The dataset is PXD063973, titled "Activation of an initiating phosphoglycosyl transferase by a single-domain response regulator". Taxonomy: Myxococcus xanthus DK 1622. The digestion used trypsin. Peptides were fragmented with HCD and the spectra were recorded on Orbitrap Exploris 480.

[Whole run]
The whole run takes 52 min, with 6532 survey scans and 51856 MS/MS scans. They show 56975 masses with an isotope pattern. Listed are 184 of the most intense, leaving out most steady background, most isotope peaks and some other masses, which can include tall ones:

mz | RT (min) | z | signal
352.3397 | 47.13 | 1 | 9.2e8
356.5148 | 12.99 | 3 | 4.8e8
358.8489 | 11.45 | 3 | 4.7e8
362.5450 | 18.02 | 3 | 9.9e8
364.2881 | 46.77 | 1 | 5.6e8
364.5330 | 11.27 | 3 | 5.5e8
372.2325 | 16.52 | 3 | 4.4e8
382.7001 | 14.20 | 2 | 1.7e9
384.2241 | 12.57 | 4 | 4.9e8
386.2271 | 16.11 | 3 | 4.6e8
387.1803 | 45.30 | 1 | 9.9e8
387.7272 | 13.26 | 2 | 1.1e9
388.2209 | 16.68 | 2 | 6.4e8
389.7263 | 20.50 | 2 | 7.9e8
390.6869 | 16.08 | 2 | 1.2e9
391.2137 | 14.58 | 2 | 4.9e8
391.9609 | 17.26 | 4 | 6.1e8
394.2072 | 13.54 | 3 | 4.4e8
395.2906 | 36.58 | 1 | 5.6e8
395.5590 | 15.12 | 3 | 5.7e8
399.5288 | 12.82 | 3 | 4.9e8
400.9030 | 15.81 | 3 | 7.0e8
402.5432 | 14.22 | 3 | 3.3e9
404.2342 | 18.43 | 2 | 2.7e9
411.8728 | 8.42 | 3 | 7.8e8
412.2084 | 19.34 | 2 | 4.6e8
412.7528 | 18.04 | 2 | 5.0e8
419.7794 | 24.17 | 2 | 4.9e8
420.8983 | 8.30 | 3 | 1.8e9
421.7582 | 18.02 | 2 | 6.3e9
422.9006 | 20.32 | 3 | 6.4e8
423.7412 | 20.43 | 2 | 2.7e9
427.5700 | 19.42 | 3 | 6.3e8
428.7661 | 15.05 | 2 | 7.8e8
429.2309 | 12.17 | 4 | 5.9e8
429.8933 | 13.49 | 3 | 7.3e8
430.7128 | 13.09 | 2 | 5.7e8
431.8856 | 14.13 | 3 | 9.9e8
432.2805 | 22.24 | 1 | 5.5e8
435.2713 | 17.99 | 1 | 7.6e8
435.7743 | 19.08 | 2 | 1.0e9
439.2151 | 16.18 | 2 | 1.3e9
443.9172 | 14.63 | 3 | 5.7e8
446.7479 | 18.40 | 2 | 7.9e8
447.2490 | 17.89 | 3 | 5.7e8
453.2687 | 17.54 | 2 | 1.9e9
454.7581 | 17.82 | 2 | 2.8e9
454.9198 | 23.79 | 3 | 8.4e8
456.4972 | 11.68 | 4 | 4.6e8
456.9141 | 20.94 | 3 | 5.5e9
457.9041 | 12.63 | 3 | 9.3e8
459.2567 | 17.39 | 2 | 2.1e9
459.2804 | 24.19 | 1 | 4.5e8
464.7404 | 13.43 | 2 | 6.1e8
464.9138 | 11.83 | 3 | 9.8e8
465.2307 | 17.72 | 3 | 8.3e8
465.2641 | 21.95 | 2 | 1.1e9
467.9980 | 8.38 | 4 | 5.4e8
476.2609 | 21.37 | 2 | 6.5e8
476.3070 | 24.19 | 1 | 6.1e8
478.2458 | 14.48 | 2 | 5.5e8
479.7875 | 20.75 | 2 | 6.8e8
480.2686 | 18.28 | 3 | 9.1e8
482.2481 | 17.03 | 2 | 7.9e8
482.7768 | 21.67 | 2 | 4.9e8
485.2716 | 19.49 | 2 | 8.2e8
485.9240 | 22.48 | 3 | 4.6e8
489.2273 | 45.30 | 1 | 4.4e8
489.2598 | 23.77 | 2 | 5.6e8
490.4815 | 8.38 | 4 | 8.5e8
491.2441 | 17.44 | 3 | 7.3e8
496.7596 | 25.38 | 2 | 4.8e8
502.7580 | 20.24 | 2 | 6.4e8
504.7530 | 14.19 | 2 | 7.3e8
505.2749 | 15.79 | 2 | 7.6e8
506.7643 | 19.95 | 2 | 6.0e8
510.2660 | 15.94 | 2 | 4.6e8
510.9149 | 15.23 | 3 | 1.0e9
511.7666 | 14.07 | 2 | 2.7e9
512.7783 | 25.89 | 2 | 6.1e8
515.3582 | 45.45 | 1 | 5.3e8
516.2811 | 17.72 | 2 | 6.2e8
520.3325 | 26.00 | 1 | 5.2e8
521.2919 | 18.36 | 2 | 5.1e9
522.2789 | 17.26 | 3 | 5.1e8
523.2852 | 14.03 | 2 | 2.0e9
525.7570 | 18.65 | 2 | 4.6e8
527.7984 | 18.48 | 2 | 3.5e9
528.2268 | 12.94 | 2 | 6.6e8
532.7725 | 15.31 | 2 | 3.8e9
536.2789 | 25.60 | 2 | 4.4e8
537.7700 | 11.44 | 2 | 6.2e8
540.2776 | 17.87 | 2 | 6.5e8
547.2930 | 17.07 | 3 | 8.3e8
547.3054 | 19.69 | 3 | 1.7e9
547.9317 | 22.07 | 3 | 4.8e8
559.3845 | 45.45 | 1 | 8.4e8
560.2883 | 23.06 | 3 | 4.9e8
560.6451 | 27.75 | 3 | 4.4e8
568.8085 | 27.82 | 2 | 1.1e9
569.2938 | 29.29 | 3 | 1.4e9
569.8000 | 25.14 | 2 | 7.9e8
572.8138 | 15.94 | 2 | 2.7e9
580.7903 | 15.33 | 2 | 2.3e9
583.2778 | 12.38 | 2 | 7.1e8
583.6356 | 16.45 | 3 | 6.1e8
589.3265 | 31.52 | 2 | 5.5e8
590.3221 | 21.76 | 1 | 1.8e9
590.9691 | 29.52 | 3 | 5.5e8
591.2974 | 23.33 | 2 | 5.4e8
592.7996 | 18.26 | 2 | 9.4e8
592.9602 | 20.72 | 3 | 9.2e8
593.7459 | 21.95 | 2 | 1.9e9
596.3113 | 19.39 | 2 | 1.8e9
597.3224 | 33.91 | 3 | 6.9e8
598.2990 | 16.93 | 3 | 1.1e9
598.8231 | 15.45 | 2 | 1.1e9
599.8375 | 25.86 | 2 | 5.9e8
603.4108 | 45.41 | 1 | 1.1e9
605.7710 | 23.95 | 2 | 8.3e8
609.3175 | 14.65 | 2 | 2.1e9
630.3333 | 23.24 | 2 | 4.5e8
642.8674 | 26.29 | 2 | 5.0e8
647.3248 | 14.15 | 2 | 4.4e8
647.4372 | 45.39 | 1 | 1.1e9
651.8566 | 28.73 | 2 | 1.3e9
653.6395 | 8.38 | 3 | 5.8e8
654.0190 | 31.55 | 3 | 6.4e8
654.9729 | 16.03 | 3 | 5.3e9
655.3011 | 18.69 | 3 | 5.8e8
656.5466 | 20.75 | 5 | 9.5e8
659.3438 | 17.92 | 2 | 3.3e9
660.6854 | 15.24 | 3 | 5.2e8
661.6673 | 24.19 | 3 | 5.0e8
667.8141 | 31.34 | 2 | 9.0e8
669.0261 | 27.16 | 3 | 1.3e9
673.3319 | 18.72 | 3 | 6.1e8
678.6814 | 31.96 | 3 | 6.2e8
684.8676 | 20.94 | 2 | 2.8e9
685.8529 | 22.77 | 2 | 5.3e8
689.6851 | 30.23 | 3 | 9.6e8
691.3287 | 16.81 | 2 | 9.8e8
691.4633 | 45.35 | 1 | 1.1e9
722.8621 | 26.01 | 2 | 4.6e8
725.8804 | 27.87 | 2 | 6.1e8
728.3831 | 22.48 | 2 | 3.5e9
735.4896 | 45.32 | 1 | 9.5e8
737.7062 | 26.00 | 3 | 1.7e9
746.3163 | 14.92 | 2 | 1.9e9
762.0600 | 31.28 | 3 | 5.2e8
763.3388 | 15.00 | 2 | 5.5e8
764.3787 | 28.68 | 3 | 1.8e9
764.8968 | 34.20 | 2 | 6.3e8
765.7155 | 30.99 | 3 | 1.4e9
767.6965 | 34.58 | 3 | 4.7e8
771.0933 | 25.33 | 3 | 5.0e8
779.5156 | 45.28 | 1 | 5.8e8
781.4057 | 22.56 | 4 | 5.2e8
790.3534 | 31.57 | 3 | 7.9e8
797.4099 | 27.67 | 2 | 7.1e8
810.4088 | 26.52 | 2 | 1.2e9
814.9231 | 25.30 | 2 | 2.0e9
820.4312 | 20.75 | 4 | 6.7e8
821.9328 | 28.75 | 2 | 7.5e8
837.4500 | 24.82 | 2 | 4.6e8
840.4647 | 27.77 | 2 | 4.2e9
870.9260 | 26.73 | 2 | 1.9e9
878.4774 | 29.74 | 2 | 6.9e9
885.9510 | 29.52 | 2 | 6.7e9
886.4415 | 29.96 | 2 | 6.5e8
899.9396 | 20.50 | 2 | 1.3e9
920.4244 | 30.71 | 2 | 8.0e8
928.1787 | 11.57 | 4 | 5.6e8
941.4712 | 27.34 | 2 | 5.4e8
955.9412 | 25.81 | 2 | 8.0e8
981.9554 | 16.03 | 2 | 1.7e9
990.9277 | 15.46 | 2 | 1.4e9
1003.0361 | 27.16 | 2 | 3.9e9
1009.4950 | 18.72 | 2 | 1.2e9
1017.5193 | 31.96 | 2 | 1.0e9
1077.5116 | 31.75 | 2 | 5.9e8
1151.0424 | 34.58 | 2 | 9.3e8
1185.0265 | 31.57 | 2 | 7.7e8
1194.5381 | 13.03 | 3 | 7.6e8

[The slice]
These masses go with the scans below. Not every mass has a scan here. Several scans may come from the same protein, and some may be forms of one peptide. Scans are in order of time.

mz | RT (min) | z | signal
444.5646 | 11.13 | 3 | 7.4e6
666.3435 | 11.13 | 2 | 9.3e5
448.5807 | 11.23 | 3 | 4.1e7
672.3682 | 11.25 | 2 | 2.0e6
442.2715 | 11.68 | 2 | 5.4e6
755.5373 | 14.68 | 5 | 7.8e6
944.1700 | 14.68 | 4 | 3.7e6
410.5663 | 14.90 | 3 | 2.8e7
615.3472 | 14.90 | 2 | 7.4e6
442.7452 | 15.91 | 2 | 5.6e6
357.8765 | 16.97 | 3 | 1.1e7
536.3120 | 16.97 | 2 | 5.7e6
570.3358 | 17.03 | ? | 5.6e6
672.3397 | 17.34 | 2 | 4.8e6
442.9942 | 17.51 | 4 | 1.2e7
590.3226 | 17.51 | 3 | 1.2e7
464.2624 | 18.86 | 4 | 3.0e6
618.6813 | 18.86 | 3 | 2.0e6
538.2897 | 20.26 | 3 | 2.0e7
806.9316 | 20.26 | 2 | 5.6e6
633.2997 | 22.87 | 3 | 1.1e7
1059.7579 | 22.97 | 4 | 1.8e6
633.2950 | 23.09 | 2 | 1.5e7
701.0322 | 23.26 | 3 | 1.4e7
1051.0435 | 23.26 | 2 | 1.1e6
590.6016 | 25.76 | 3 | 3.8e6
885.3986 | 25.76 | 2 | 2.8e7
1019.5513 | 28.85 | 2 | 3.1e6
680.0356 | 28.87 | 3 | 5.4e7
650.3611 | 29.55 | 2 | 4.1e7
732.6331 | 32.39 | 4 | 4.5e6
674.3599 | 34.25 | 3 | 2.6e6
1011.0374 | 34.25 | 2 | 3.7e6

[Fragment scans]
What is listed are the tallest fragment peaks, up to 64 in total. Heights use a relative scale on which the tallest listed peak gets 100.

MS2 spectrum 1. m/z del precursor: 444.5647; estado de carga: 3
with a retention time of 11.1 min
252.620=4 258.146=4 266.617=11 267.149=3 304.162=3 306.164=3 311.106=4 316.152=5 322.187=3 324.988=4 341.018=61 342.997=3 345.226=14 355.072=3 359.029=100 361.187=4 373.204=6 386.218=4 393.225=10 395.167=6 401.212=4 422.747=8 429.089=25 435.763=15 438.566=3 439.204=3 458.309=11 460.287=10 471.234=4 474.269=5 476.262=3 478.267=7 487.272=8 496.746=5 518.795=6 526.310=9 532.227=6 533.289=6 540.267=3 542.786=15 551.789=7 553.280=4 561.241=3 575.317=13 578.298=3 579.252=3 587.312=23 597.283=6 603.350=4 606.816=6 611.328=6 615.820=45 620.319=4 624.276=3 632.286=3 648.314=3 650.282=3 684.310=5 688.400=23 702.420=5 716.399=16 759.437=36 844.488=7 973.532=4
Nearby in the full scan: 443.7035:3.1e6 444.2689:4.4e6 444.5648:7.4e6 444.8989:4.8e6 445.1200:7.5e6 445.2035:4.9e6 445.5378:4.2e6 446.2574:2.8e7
Top hit: TGAEEKEELVAR (firm)
Marked peaks:
615.820: y11++
587.312: y10++
716.399: y6+
542.786: y9-H2O++
345.226: y3+
458.309: y4+
422.747: y7++
487.272: y8++
478.267: y8-H2O++
844.488: y7+
551.789: y9++
606.816: y11-H2O++
973.532: y8+
578.298: y10-H2O++
438.566: precursor-H2O+++
Probable second peptide in the scan: AEHGPSASGM[Oxidation]AFR (3+, m/z 445.20): y2+ 322.187, y3+ 393.225, b4+ 395.167, b6+ 579.252, y5+ 597.283, y6+ 684.310

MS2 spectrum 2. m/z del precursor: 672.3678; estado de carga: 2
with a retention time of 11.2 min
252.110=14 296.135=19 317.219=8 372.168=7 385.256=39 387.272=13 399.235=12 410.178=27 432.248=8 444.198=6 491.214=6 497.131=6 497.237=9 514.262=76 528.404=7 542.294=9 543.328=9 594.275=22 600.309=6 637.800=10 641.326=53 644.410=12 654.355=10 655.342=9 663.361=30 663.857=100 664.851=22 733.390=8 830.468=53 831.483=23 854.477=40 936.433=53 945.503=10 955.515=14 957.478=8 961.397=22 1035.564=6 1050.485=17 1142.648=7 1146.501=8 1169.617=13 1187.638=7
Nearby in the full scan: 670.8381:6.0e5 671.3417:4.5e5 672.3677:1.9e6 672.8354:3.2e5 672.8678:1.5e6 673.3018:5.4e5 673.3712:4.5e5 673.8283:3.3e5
Top hit: RIEDGEKEVLR (firm)
Marked peaks:
663.857: precursor-NH3++
514.262: b4+
830.468: y7+
663.361: precursor-H2O++
387.272: y3+
1169.617: b10+
399.235: b3+
644.410: y5+
945.503: y8+
497.237: b4-NH3+
1187.638: y10+

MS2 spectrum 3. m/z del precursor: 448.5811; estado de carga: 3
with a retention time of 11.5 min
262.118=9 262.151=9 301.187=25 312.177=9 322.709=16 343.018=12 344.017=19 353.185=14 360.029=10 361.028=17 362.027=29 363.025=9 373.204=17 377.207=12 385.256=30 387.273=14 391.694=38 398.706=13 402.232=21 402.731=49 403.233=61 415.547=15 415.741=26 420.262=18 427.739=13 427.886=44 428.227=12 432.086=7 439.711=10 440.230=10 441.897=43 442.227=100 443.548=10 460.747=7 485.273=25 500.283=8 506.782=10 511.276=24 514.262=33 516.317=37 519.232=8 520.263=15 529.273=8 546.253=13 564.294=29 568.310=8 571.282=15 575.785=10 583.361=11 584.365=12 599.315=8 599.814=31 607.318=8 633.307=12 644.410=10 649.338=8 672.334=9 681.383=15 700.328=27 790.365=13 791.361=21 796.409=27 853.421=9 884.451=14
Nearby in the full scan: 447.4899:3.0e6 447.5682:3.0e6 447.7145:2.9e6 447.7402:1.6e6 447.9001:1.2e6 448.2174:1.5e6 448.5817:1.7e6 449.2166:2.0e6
Same neutral mass as scan 2, in a different charge state and at about the same time. Recurring here: that scan's b4+, y3+ and y5+.
Top hit: RIEDGEKEVLR (firm)
Marked peaks:
516.317: y4+
514.262: b4+
700.328: b6+
415.741: y7++
322.709: y5++
520.263: b9-NH3++
571.282: b5+
387.273: y3+
644.410: y5+
672.334: a6+

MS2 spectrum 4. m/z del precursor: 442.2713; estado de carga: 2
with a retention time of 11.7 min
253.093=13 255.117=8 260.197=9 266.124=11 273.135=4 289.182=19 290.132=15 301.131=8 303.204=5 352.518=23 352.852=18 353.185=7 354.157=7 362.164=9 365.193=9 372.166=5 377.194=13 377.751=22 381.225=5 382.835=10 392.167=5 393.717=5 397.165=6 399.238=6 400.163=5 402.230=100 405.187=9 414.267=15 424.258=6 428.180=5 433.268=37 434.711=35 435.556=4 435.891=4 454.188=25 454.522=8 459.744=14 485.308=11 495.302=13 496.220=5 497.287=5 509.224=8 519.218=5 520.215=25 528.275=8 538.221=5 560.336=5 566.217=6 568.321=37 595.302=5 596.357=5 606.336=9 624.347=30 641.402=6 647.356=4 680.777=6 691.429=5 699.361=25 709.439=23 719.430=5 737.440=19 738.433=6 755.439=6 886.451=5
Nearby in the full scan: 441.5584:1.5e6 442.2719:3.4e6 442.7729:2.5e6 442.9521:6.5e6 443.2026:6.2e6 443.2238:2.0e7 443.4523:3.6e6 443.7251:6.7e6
Top hit: ELRPQLK (good)
Marked peaks:
433.268: precursor-H2O++
624.347: b5+
709.439: a6+
377.751: y6++
737.440: b6+
485.308: y4+
606.336: b5-H2O+
260.197: y2+
399.238: b3+
641.402: y5+
381.225: b3-H2O+
719.430: b6-H2O+

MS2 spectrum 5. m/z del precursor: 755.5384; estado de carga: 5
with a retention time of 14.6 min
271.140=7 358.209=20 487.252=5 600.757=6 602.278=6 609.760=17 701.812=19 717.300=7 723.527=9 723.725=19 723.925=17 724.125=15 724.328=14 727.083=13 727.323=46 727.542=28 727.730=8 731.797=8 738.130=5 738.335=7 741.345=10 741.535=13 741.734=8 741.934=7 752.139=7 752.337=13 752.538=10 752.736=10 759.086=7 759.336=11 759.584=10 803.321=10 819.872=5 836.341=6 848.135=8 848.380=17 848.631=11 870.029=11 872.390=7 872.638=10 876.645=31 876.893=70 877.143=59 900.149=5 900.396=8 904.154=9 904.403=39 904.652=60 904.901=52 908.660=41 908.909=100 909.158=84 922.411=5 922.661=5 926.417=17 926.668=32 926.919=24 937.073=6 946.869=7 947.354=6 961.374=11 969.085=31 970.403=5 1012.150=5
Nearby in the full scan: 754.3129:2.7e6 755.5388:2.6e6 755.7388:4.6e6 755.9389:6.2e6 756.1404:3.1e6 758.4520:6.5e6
Top hit: AAQNNEIKPTVTVEEEKEDADEDEKDEDDEPGGK (good)
Marked peaks:
969.085: y26+++
358.209: y4+
609.760: y11++
724.328: b7-NH3+
752.337: precursor-NH3^5 iso1
870.029: y23+++
961.374: y9+
752.538: precursor-NH3^5 iso2
752.736: precursor-NH3^5 iso3
803.321: y21+++
741.345: b7+
731.797: y13++
946.869: y17++
717.300: y7+
752.139: precursor-NH3^5
271.140: b3+
602.278: y6+
836.341: y22+++
600.757: y11-H2O++
487.252: y5+

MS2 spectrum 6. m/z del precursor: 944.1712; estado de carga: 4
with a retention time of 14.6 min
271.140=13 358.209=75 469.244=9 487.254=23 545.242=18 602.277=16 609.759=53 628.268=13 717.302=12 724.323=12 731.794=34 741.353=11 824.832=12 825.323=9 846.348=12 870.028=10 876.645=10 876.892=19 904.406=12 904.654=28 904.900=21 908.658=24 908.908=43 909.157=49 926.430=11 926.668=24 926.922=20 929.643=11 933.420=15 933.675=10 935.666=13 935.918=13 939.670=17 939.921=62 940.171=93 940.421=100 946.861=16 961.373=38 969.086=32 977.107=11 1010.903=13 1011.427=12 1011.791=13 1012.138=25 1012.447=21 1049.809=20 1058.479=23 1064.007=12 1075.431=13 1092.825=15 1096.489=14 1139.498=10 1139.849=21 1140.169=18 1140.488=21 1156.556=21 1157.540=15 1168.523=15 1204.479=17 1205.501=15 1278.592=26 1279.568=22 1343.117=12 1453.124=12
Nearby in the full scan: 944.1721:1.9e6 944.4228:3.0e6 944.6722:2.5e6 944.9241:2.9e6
Same neutral mass as scan 5, at another charge and at about the same time. Recurring here: scan 5's y6+, y7+, y9+, y11++, y13++, y17++, y23+++ and y26+++.
Top hit: AAQNNEIKPTVTVEEEKEDADEDEKDEDDEPGGK (firm)
Marked peaks:
940.421: precursor-NH3++++ iso2
940.171: precursor-NH3++++ iso1
358.209: y4+
939.921: precursor-NH3++++
609.759: y11++
909.157: y32++++ iso2
908.908: y32++++ iso1
961.373: y9+
731.794: y13++
969.086: y26+++
1278.592: b23++
908.658: y32++++
487.254: y5+
1156.556: b21++
876.892: y31++++ iso1
545.242: y10++
939.670: precursor-H2O++++
1204.479: y21++
602.277: y6+
946.861: y17++
1168.523: y31+++
1096.489: b29+++
1010.903: y18++
271.140: b3+
628.268: b6+
1075.431: y19++
1011.791: y27+++
824.832: y15++
1453.124: y26++
846.348: y8+
717.302: y7+
1343.117: b24++
724.323: b7-NH3+
741.353: b7+
876.645: y31++++
1139.498: b30+++
870.028: y23+++
469.244: y5-H2O+

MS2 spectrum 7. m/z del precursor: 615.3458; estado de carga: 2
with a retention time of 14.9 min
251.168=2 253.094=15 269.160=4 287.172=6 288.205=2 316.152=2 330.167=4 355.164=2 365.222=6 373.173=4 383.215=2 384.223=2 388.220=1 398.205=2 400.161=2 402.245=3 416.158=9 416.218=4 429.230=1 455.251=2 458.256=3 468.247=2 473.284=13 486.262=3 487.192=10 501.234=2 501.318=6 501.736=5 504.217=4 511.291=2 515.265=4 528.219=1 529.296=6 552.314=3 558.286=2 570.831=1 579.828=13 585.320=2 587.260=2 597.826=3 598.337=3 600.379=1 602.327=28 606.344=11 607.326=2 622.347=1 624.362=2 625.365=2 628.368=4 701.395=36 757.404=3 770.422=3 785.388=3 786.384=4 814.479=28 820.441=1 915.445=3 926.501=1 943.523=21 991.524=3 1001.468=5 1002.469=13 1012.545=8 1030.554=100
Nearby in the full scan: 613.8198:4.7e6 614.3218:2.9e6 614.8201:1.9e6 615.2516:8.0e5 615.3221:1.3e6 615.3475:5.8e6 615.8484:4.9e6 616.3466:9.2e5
Top hit: AKSELVEANLR (firm)
Marked peaks:
1030.554: y9+
701.395: y6+
814.479: y7+
602.327: y5+
943.523: y8+
579.828: y10++
473.284: y4+
606.344: precursor-H2O++
1012.545: y9-H2O+
287.172: b3+
529.296: b5+
628.368: b6+
330.167: SEL internal
269.160: b3-H2O+
416.218: b4+
402.245: y3+
757.404: b7+
398.205: b4-H2O+
511.291: b5-H2O+
288.205: y2+
926.501: y8-NH3+
388.220: a4+

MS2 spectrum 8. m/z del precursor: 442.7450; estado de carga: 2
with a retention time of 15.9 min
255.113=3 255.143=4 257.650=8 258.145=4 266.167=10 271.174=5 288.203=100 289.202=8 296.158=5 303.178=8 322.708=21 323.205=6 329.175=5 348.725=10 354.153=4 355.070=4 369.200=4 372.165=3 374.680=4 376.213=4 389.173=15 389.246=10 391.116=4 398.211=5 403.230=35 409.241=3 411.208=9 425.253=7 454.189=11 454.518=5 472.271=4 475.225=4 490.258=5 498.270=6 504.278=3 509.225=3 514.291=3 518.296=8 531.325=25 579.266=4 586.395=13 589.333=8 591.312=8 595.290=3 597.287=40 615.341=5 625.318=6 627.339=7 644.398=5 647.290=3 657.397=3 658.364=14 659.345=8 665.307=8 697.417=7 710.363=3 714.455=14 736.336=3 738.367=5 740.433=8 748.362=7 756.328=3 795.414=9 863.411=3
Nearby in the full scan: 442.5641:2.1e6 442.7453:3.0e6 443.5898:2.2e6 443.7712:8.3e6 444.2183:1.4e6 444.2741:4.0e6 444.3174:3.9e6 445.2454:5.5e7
Top hit: [Gln->pyro-Glu]-QEIKDLR (good)
Marked peaks:
288.203: y2+
597.287: b5+
403.230: y3+
531.325: y4+
322.708: y5++
266.167: y4++
257.650: y4-NH3++
271.174: y2-NH3+

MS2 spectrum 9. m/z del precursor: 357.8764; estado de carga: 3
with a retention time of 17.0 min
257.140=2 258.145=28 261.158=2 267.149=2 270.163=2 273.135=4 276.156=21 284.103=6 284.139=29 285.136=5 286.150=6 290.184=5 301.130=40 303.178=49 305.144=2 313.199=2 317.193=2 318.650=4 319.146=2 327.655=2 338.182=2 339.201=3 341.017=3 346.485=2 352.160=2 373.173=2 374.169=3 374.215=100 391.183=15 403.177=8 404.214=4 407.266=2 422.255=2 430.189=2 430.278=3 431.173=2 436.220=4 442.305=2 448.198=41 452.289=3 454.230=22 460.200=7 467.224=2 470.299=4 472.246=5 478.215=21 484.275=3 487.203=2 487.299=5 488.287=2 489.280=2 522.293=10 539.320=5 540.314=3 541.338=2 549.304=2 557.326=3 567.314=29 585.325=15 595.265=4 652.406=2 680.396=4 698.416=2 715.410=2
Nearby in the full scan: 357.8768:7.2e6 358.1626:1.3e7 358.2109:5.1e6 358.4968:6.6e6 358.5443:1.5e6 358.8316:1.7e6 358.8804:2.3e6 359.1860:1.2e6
Top hit: EVKDLLAAGR (firm)
Marked peaks:
374.215: y4+
303.178: y3+
567.314: b5-H2O+
454.230: b4-H2O+
585.325: b5+
286.150: y3-NH3+
487.299: y5+
472.246: b4+
470.299: KDLL internal
680.396: b6-H2O+
557.326: a5+
339.201: b3-H2O+
715.410: y7+
422.255: y8++
Probable second peptide in the scan: YHFFSDEK (3+, m/z 358.16): y2+ 276.156, b2+ 301.130, y3+ 391.183, b3+ 448.198, y4+ 478.215, b4+ 595.265

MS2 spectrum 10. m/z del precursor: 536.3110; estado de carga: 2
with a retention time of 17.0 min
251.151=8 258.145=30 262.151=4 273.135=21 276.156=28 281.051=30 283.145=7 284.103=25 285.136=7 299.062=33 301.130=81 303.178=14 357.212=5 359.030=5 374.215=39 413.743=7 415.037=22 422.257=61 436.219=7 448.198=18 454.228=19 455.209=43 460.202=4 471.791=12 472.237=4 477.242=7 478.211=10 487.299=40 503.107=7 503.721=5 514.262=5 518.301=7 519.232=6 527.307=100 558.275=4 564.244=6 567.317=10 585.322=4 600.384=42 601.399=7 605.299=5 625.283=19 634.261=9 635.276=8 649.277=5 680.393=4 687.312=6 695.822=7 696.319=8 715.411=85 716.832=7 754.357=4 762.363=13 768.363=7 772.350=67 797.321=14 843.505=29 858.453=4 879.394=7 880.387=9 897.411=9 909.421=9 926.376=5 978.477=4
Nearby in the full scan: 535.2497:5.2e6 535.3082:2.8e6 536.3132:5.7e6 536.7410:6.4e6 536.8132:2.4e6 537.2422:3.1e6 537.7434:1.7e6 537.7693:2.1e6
Same neutral mass as scan 9, at another charge and at about the same time. Shared peaks include that scan's b4+, b5+, y3+, y4+, y5+, y7+ and y8++.
Top hit: EVKDLLAAGR (firm)
Marked peaks:
527.307: precursor-H2O++
715.411: y7+
422.257: y8++
455.209: b4-NH3+
600.384: y6+
487.299: y5+
374.215: y4+
843.505: y8+
454.228: b4-H2O+
303.178: y3+
471.791: y9++
567.317: b5-H2O+
413.743: y8-NH3++
357.212: b3+
585.322: b5+
680.393: b6-H2O+
472.237: b4+
Probable second peptide in the scan: YHFFSDEK (2+, m/z 536.74): y2+ 276.156, b2+ 301.130, b3+ 448.198, y5+ 625.283, y6+ 772.350, b6+ 797.321

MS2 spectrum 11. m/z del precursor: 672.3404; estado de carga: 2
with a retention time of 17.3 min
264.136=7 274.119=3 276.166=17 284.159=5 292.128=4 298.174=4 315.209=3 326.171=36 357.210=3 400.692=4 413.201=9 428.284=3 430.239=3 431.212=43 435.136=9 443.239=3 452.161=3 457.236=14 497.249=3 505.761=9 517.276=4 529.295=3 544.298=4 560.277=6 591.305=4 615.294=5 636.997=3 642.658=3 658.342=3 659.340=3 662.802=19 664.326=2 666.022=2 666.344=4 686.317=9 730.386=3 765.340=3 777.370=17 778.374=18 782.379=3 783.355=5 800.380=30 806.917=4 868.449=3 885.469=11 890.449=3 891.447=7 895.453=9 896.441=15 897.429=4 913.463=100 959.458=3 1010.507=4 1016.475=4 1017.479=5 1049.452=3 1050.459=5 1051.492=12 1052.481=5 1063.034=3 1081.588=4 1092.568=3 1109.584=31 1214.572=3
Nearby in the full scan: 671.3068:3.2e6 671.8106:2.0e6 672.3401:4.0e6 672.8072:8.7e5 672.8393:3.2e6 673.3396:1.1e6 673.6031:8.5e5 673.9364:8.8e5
Top hit: KVEEEANLPVES (firm)
Marked peaks:
913.463: b8+
431.212: y4+
326.171: PVE internal
1109.584: b10+
800.380: b7+
896.441: b8-NH3+
457.236: b8++
885.469: a8+
413.201: y4-H2O+
895.453: b8-H2O+
505.761: b9++
615.294: b5+
783.355: b7-NH3+
1081.588: a10+
1010.507: b9+
400.692: b7++
544.298: y5+
782.379: b7-H2O+
497.249: b9-NH3++
1092.568: b10-NH3+
357.210: b3+
658.342: y6+

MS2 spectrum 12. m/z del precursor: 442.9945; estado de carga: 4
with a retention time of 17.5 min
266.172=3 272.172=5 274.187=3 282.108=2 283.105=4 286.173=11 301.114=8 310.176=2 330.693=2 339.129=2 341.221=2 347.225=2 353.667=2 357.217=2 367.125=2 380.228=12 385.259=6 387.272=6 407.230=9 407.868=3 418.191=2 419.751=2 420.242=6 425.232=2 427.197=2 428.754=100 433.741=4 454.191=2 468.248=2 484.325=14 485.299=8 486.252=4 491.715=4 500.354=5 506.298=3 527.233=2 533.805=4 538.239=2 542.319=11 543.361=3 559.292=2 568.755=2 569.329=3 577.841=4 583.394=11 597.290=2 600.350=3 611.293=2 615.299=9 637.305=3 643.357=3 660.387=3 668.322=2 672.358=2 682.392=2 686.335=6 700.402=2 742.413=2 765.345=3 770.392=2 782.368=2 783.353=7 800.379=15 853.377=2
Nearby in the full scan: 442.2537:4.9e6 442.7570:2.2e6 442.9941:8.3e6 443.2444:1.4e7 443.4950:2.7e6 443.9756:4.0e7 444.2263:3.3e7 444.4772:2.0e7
Relative to scan 11, the neutral mass is about 425.28 Da heavier. Recurring here: scan 11's b3+, b5+ and b7+.
Top hit: KVEEEANLPVESLRR (firm)
Marked peaks:
428.754: y7++
800.379: b7+
380.228: y6++
542.319: y9++
286.173: y7+++
615.299: b5+
485.299: y8++
783.353: b7-NH3+
420.242: y7-NH3++
686.335: b6+
533.805: y9-NH3++
577.841: y10++
486.252: b4+
643.357: y5-NH3+
569.329: y10-NH3++
266.172: y4++
660.387: y5+
419.751: y7-H2O++
782.368: b7-H2O+
597.290: b5-H2O+
330.693: y5++
682.392: PVESLR internal
357.217: b3+
668.322: b6-H2O+
468.248: b4-H2O+
Probable second peptide in the scan: RHDEVSEEATLVPYK (4+, m/z 443.98): y2+ 310.176, y3+ 407.230, y4+ 506.298, b4+ 538.239, b5+ 637.305, b7+ 853.377

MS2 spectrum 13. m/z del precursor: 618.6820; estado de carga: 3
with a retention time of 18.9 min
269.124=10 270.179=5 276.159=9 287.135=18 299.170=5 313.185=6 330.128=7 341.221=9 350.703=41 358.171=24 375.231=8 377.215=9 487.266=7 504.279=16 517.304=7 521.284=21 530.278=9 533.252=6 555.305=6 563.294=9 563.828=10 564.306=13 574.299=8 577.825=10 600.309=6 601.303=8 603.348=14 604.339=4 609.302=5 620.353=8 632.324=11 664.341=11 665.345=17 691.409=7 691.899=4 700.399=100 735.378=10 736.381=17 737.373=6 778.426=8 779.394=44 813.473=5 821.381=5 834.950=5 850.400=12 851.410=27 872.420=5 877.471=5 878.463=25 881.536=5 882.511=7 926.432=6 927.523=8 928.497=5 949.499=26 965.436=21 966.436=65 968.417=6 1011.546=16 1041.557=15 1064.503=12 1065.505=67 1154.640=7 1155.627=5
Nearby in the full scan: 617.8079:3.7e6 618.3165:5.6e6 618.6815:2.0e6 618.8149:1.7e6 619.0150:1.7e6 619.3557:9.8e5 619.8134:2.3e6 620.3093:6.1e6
Top hit: IKKVEEEANLPVESLR (good)
Marked peaks:
700.399: y6+
350.703: y6++
521.284: b9++
504.279: y4+
1041.557: b9+
603.348: y5+
564.306: y10++
577.825: b10++
927.523: b8+
375.231: y3+
330.128: EEA internal
1154.640: b10+
555.305: y10-H2O++
299.170: ANL internal
Probable second peptide in the scan: AVVDDATWTTR (2+, m/z 617.81): b3+ 270.179, y3+ 377.215, y4+ 563.294, y5+ 664.341, y6+ 735.378, y7+ 850.400, y8+ 965.436, y9+ 1064.503

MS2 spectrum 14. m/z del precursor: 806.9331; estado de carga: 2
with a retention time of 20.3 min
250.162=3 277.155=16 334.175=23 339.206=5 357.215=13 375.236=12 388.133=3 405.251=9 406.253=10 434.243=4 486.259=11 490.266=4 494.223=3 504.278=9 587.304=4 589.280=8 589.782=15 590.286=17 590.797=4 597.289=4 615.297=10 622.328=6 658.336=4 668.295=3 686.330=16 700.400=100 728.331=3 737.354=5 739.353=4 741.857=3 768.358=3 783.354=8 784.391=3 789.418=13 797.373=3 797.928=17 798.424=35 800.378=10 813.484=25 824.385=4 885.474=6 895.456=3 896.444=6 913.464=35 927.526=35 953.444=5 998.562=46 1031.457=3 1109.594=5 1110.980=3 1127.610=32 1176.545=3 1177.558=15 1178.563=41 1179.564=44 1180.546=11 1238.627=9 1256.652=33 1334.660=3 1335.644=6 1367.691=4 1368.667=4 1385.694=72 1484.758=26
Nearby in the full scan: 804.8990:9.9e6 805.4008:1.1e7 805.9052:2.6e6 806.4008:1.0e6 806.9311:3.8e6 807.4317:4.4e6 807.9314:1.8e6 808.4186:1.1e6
Relative to scan 12, this peptide measures about 156.10 Da lighter. The peaks in common include scan 12's b3+, b4+, b5+, b6+ and b7+. Moved by the same mass: scan 12's y5+ to 504.278 (y4+ here).
Top hit: KVEEEANLPVESLR (firm)
Marked peaks:
700.400: y6+
1385.694: y12+
998.562: y9+
913.464: b8+
798.424: precursor-NH3++
927.526: y8+
1256.652: y11+
1127.610: y10+
1484.758: y13+
813.484: y7+
797.928: precursor-H2O++
686.330: b6+
357.215: b3+
375.236: y3+
486.259: b4+
615.297: b5+
800.378: b7+
1238.627: b11+
504.278: y4+
783.354: b7-NH3+
896.444: b8-NH3+
885.474: a8+
1109.594: b10+
339.206: b3-H2O+
1368.667: y12-NH3+
587.304: a5+
1367.691: y12-H2O+
597.289: b5-H2O+
895.456: b8-H2O+
388.133: EEE internal

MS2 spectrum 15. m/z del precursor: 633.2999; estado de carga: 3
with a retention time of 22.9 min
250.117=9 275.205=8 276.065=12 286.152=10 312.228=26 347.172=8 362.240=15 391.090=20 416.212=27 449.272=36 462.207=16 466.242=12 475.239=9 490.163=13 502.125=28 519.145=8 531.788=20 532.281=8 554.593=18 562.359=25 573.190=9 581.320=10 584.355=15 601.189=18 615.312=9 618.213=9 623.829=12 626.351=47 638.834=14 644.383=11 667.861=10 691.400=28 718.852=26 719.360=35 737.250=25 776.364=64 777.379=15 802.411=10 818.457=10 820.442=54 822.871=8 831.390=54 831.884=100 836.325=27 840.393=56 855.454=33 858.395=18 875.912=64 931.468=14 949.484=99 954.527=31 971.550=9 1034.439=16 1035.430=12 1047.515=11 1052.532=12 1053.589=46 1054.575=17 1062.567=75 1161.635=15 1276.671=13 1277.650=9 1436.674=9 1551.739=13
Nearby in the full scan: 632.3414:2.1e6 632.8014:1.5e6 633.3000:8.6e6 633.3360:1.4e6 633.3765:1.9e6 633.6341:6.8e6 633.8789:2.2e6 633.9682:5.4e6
Top hit: FAQDC[Carbamidomethyl]DVLEEELSSKK (firm)
Marked peaks:
831.884: y14-NH3++
949.484: y8+
1062.567: y9+
875.912: y15++
776.364: y13++
840.393: y14++
831.390: y14-H2O++
820.442: y7+
449.272: y4+
719.360: y12++ iso1
691.400: y6+
836.325: b7+
718.852: y12++
562.359: y5+
737.250: b6+
391.090: DC[Carbamidomethyl]D internal
531.788: y9++
362.240: y3+
1161.635: y10+
638.834: y11++
931.468: y8-H2O+
1276.671: y11+
490.163: DC[Carbamidomethyl]DV internal
276.065: DC[Carbamidomethyl] internal
466.242: y8-H2O++
581.320: y10++
275.205: y2+
347.172: b3+
Probable second peptide in the scan: LVVVTQPLPDGK (2+, m/z 633.38): b3+ 312.228, y4+ 416.212, y6+ 626.351, y8+ 855.454, y9+ 954.527, y10+ 1053.589

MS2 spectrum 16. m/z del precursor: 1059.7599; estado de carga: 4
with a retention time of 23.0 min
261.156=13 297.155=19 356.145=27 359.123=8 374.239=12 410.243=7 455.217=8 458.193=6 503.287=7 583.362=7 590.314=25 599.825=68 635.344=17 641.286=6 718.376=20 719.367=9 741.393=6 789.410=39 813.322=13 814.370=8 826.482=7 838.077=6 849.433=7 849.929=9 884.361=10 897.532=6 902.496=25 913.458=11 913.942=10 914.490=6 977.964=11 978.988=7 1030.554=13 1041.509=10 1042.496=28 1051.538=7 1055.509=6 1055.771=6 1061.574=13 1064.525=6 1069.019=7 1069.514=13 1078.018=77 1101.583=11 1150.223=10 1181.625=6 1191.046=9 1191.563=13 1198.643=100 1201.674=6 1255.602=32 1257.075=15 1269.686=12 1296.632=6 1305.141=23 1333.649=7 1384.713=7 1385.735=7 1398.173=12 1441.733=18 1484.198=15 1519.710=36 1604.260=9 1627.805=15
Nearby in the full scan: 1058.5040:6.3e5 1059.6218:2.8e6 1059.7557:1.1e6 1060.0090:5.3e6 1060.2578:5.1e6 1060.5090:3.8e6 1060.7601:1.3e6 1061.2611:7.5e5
Top hit: VRDVIKDAPEETQSEGAEEAPEEVGEGDAPAQLAQSELNK (firm)
Marked peaks:
1198.643: y11+
1078.018: b20++
599.825: y11++
789.410: y7+
1519.710: b29++
1255.602: b23++
1042.496: b19++
356.145: PEE internal
590.314: y5+
902.496: y8+
718.376: y6+
297.155: PAQ internal
1441.733: y14+
635.344: y12++
1484.198: b28++
1627.805: y16+
261.156: y2+
1030.554: y9+
1069.514: b20-NH3++
1398.173: b26++
374.239: y3+
1269.686: y12+
913.458: b17++
977.964: b18++
1101.583: y10+
1041.509: y20++
1191.046: b22++
849.929: b15++ iso1
359.123: GEGD internal
455.217: PEEV internal
503.287: y4+
1333.649: b25++
826.482: b7+
1384.713: y13+
410.243: PAQL internal
849.433: b15++
1069.019: b20-H2O++
583.362: b5+
897.532: b8+
741.393: b13++
1055.509: precursor-NH3++++
1181.625: y11-NH3+

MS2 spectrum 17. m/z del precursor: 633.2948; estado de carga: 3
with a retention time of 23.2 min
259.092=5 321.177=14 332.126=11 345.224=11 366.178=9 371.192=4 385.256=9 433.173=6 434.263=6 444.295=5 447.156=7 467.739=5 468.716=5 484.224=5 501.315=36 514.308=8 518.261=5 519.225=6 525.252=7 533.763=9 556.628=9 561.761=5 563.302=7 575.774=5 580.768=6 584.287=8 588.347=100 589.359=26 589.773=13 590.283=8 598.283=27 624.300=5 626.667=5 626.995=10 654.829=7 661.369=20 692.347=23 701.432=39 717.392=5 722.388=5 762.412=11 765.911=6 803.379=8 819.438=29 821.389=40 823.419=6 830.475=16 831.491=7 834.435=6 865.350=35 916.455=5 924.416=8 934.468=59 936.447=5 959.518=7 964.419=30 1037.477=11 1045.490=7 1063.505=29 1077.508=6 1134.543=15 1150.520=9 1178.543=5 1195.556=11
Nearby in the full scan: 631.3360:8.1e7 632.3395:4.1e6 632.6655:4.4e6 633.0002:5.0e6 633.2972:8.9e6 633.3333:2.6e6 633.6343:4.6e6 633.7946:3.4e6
Top hit: KFAQDC[Carbamidomethyl]DVLEEELSSK (good)
Marked peaks:
934.468: y8+
821.389: y7+
865.350: b7+
964.419: b8+
692.347: y6+
321.177: y3+
803.379: y7-H2O+
563.302: y5+
434.263: y4+
1077.508: b9+
433.173: b7++
467.739: y8++
916.455: y8-H2O+

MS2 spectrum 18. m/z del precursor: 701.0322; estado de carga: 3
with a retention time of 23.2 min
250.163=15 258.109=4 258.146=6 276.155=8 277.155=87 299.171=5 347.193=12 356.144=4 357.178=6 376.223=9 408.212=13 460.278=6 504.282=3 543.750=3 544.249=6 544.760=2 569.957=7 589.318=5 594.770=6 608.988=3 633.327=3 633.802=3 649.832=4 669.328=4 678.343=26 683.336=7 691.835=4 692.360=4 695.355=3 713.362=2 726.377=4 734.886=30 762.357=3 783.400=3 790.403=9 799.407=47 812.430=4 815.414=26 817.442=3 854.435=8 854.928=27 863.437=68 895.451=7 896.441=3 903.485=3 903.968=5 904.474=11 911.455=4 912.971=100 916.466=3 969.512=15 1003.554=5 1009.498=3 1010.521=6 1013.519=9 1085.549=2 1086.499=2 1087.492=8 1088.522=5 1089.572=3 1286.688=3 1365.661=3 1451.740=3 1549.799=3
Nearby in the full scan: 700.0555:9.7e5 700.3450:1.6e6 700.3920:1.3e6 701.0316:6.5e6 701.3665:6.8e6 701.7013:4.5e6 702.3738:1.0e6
Top hit: YLVQEIGREPTPEEIAEK (firm)
Marked peaks:
912.971: y16++
277.155: b2+
863.437: y15++
799.407: y14++
734.886: y13++
854.928: y15-NH3++
678.343: y12++
815.414: y7+
969.512: y17++
408.212: y7++
347.193: y3+
904.474: b16-H2O++
376.223: b3+
790.403: y14-H2O++
1013.519: y9+
854.435: y15-H2O++
276.155: y2+
258.146: y2-H2O+
357.178: VQE internal
460.278: y4+
903.968: y16-H2O++
589.318: y5+
726.377: y13-NH3++
258.109: QE internal
356.144: PEE internal
649.832: y11++
608.988: y16+++
695.355: precursor-NH3+++
504.282: b4+
633.327: b5+
916.466: y8+
1451.740: y13-NH3+

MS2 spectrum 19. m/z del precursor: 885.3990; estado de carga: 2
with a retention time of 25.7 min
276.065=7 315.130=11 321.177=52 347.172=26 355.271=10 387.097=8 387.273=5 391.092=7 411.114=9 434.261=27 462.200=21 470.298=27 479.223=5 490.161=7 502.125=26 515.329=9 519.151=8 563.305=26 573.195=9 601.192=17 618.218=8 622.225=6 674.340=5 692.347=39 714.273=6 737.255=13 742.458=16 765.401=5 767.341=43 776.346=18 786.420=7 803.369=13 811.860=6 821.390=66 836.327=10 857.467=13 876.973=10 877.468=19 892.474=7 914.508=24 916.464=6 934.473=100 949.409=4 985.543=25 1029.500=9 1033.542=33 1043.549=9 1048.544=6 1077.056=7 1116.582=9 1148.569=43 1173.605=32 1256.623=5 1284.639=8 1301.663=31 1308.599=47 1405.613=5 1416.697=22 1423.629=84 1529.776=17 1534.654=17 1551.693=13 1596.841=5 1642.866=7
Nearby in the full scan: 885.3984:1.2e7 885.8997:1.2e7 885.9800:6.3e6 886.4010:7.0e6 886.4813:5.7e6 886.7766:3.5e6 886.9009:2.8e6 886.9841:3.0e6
Relative to scan 17, this peptide measures about 128.08 Da lighter. Shared peaks include that scan's y3+, y4+, y5+, y6+, y7+ and y8+. Shifted by that mass: that scan's b7+ to 737.255 (b6+ here), b8+ to 836.327 (b7+ here), b9+ to 949.409 (b8+ here).
Top hit: FAQDC[Carbamidomethyl]DVLEEELSSK (firm)
Marked peaks:
934.473: y8+
1423.629: y12+
821.390: y7+
321.177: y3+
1308.599: y11+
1148.569: y10+
767.341: y13-H2O++
692.347: y6+
1033.542: y9+
434.261: y4+
563.305: y5+
347.172: b3+
462.200: b4+
776.346: y13++
1534.654: y13-NH3+
737.255: b6+
1551.693: y13+
315.130: AQD internal
836.327: b7+
519.151: QDC[Carbamidomethyl]D internal
391.092: DC[Carbamidomethyl]D internal
276.065: DC[Carbamidomethyl] internal
490.161: DC[Carbamidomethyl]DV internal
811.860: y14++
622.225: b5+
916.464: y8-H2O+
1405.613: y12-H2O+
674.340: y6-H2O+
949.409: b8+
Probable second peptide in the scan: KLLDQGMAGDNIGALVR (2+, m/z 885.98): b3+ 355.271, y3+ 387.273, b4+ 470.298, y5+ 515.329, y7+ 742.458, b7+ 786.420, y9+ 914.508, y10+ 985.543, b10+ 1029.500, y11+ 1116.582, y12+ 1173.605, b12+ 1256.623, y13+ 1301.663, y14+ 1416.697, y15+ 1529.776, b16+ 1596.841, y16+ 1642.866

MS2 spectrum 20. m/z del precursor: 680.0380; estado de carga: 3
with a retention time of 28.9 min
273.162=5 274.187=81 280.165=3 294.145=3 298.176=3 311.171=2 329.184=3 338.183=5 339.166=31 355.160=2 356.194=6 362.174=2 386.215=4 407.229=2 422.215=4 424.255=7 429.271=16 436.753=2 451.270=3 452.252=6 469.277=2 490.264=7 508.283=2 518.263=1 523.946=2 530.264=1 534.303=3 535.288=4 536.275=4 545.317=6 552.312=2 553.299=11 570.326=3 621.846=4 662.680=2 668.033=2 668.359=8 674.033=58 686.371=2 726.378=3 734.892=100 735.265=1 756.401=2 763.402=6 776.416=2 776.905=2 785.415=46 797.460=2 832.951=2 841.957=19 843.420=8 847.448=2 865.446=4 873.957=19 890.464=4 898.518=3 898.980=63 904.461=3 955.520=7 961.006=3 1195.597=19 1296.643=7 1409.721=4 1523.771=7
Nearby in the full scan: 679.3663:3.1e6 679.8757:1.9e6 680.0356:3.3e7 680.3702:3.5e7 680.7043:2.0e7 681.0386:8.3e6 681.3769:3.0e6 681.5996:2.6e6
Top hit: QLNLTPEQLEVLDRDVR (firm)
Marked peaks:
734.892: y12++
274.187: y2+
898.980: y15++
674.033: precursor-H2O+++
785.415: y13++
339.166: b3-NH3+
873.957: b15-H2O++
841.957: y14++
553.299: b5-NH3+
955.520: y16++
545.317: y4+
452.252: b4-NH3+
356.194: b3+
338.183: b3-H2O+
273.162: y4++
890.464: y15-NH3++
621.846: y10++
726.378: y12-NH3++
451.270: b4-H2O+
329.184: NLT internal
570.326: b5+
686.371: y11++
311.171: NLT-H2O internal
355.160: PEQ internal
436.753: y7++
776.905: y13-NH3++
552.312: b5-H2O+
756.401: y6-NH3+
832.951: y14-H2O++
469.277: b4+
776.416: y13-H2O++

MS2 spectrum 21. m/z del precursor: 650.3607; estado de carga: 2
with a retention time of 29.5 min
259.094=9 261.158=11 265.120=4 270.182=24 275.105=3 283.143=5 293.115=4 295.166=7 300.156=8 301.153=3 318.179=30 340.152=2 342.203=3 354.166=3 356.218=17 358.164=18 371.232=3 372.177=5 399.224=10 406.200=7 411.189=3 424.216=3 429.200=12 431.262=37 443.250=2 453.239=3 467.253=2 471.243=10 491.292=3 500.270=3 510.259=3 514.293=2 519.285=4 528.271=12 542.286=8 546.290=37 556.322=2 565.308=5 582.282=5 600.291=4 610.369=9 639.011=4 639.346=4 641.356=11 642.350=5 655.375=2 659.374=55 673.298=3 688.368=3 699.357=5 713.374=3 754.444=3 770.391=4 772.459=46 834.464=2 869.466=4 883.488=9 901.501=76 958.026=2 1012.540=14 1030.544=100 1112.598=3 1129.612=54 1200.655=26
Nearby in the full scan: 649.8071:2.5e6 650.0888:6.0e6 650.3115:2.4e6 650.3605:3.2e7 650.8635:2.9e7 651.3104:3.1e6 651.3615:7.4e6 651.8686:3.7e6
Top hit: VAVEEILDIGNK (firm)
Marked peaks:
1030.544: y9+
901.501: y8+
659.374: y6+
1129.612: y10+
772.459: y7+
431.262: y4+
546.290: y5+
318.179: y3+
1200.655: y11+
270.182: b3+
358.164: VEE internal
356.218: EIL internal
1012.540: y9-H2O+
429.200: AVEE internal
528.271: b5+
641.356: b6+
261.158: y2+
399.224: b4+
471.243: VEEI internal
883.488: y8-H2O+
259.094: EE internal
300.156: AVE internal
642.350: y6-NH3+
565.308: y10++
372.177: EEI internal
869.466: b8+
371.232: a4+
354.166: EEI-H2O internal
301.153: y3-NH3+
342.203: ILD internal
500.270: a5+
754.444: b7+
510.259: b5-H2O+
1112.598: y10-NH3+
340.152: VEE-H2O internal

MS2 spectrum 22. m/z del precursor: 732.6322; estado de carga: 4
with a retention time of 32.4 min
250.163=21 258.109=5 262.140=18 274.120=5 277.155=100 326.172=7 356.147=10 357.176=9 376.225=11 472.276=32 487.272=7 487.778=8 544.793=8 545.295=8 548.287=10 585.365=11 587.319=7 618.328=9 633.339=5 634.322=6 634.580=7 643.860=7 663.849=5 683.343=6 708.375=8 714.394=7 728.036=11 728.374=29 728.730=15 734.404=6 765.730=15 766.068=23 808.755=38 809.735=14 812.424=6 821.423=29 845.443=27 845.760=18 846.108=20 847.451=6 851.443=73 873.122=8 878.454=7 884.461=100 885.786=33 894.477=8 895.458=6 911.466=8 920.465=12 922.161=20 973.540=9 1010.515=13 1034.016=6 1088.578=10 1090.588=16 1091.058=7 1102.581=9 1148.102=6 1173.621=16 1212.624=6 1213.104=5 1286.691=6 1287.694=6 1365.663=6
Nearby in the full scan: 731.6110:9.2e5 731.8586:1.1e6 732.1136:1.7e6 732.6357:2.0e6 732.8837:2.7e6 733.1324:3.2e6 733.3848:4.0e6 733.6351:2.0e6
Relative to scan 18, this peptide measures about 826.42 Da heavier. Shared peaks include that scan's b2+ and b3+. Shifted by that mass, divided by the ion's charge: that scan's y2+ to 1102.581 (y9+ here), y3+ to 1173.621 (y10+ here), y13++ to 1148.102 (y20++ here), y14++ to 1212.624 (y21++ here), y16+++ to 884.461 (y23+++ here).
Top hit: YLVQEIGREPTPEEIAEKMELPLDK (firm)
Marked peaks:
884.461: y23+++
277.155: b2+
851.443: y22+++
808.755: y21+++
472.276: y4+
728.374: precursor-NH3++++
821.423: b14++
845.443: y7+
766.068: y20+++ iso1
922.161: y24+++
262.140: y2+
1173.621: y10+
765.730: y20+++
920.465: y16++
728.036: y19+++
585.365: y5+
376.225: b3+
1088.578: b9+
356.147: PEE internal
1102.581: y9+
973.540: y8+
357.176: VQE internal
545.295: b9++ iso1
487.778: y8++ iso1
911.466: y16-H2O++
544.793: b9++
708.375: y12++
487.272: y8++
326.172: PLD internal
587.319: y10++
714.394: y6+
643.860: y11++
812.424: y14-H2O++
1287.694: b11+ iso1
1286.691: b11+
1148.102: y20++
1212.624: y21++
258.109: QE internal

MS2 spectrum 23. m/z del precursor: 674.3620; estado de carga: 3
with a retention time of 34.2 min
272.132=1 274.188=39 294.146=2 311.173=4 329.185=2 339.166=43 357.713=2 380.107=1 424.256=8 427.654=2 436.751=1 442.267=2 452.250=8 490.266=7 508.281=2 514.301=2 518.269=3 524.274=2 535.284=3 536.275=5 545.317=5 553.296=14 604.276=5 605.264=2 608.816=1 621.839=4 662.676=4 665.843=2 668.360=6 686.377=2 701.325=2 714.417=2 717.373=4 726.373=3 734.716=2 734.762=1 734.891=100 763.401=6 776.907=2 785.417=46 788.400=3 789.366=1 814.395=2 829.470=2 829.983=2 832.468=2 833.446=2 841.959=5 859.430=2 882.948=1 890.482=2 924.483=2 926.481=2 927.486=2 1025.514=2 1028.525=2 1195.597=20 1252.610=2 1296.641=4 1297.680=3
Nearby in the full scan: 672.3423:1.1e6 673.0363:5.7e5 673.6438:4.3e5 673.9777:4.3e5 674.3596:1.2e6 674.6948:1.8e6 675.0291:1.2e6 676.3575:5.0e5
Against scan 20, the neutral mass is about 17.03 Da lighter. Shared peaks include that scan's y2+, y4+, y7++, y10++, y12++, y13++ and y14++. Moved by the same mass: scan 20's b3+ to 339.166, b4+ to 452.250, b5+ to 553.296.
Top hit: [Gln->pyro-Glu]-QLNLTPEQLEVLDRDVR (firm)
Marked peaks:
734.891: y12++
785.417: y13++
339.166: b3+
274.188: y2+
553.296: b5+
452.250: b4+
424.256: a4+
668.360: precursor-H2O+++
536.275: b5-NH3+
545.317: y4+
841.959: y14++
621.839: y10++
311.173: a3+
535.284: b5-H2O+
726.373: y12-NH3++
776.907: y13-NH3++
442.267: LNLT internal
329.185: NLT internal
833.446: y14-NH3++
436.751: y7++

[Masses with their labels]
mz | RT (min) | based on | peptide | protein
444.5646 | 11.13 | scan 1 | TGAEEKEELVAR | rpoD
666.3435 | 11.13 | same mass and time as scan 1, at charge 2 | TGAEEKEELVAR | rpoD
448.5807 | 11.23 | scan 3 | RIEDGEKEVLR | rpoD
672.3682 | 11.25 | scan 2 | RIEDGEKEVLR | rpoD
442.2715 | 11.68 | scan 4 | ELRPQLK | rpoD
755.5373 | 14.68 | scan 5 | AAQNNEIKPTVTVEEEKEDADEDEKDEDDEPGGK | rpoD
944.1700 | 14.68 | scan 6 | AAQNNEIKPTVTVEEEKEDADEDEKDEDDEPGGK | rpoD
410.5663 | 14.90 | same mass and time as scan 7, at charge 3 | AKSELVEANLR | rpoD
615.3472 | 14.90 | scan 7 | AKSELVEANLR | rpoD
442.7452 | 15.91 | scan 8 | [Gln->pyro-Glu]-QEIKDLR | rpoD
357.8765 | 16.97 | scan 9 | EVKDLLAAGR | rpoD
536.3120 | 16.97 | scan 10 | EVKDLLAAGR | rpoD
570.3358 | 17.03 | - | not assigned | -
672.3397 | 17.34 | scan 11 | KVEEEANLPVES | rpoD
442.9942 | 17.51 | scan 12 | KVEEEANLPVESLRR | rpoD
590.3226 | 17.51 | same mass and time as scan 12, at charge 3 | KVEEEANLPVESLRR | rpoD
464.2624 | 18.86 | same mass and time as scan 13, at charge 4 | IKKVEEEANLPVESLR | rpoD
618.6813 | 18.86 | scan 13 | IKKVEEEANLPVESLR | rpoD
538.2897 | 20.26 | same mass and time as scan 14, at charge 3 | KVEEEANLPVESLR | rpoD
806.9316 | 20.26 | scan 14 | KVEEEANLPVESLR | rpoD
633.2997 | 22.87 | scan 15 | FAQDC[Carbamidomethyl]DVLEEELSSKK | rpoD
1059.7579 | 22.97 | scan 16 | VRDVIKDAPEETQSEGAEEAPEEVGEGDAPAQLAQSELNK | rpoD
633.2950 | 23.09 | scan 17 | KFAQDC[Carbamidomethyl]DVLEEELSSK | rpoD
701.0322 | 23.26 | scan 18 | YLVQEIGREPTPEEIAEK | rpoD
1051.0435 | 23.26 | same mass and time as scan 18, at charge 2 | YLVQEIGREPTPEEIAEK | rpoD
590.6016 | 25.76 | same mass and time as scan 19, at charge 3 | FAQDC[Carbamidomethyl]DVLEEELSSK | rpoD
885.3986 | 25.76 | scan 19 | FAQDC[Carbamidomethyl]DVLEEELSSK | rpoD
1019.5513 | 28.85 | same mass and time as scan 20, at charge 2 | QLNLTPEQLEVLDRDVR | rpoD
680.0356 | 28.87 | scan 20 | QLNLTPEQLEVLDRDVR | rpoD
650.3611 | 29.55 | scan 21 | VAVEEILDIGNK | rpoD
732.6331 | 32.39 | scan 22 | YLVQEIGREPTPEEIAEKMELPLDK | rpoD
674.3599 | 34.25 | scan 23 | [Gln->pyro-Glu]-QLNLTPEQLEVLDRDVR | rpoD
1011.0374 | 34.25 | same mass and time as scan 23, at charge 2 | [Gln->pyro-Glu]-QLNLTPEQLEVLDRDVR | rpoD

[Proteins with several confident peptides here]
- Scans 1, 2, 3, 4, 5, 6, 7, 8, 9, 10, 11, 12, 13, 14, 15, 16, 17, 18, 19, 20, 21, 22 and 23: 19 peptides of RNA polymerase sigma factor RpoD (rpoD, P17531). These scans cover residues 38-49, 108-117, 161-194, 223-233, 240-251, 259-298, 311-327, 339-345, 396-402, 417-433, 439-455, 470-480 and 564-588 of its 708 residues.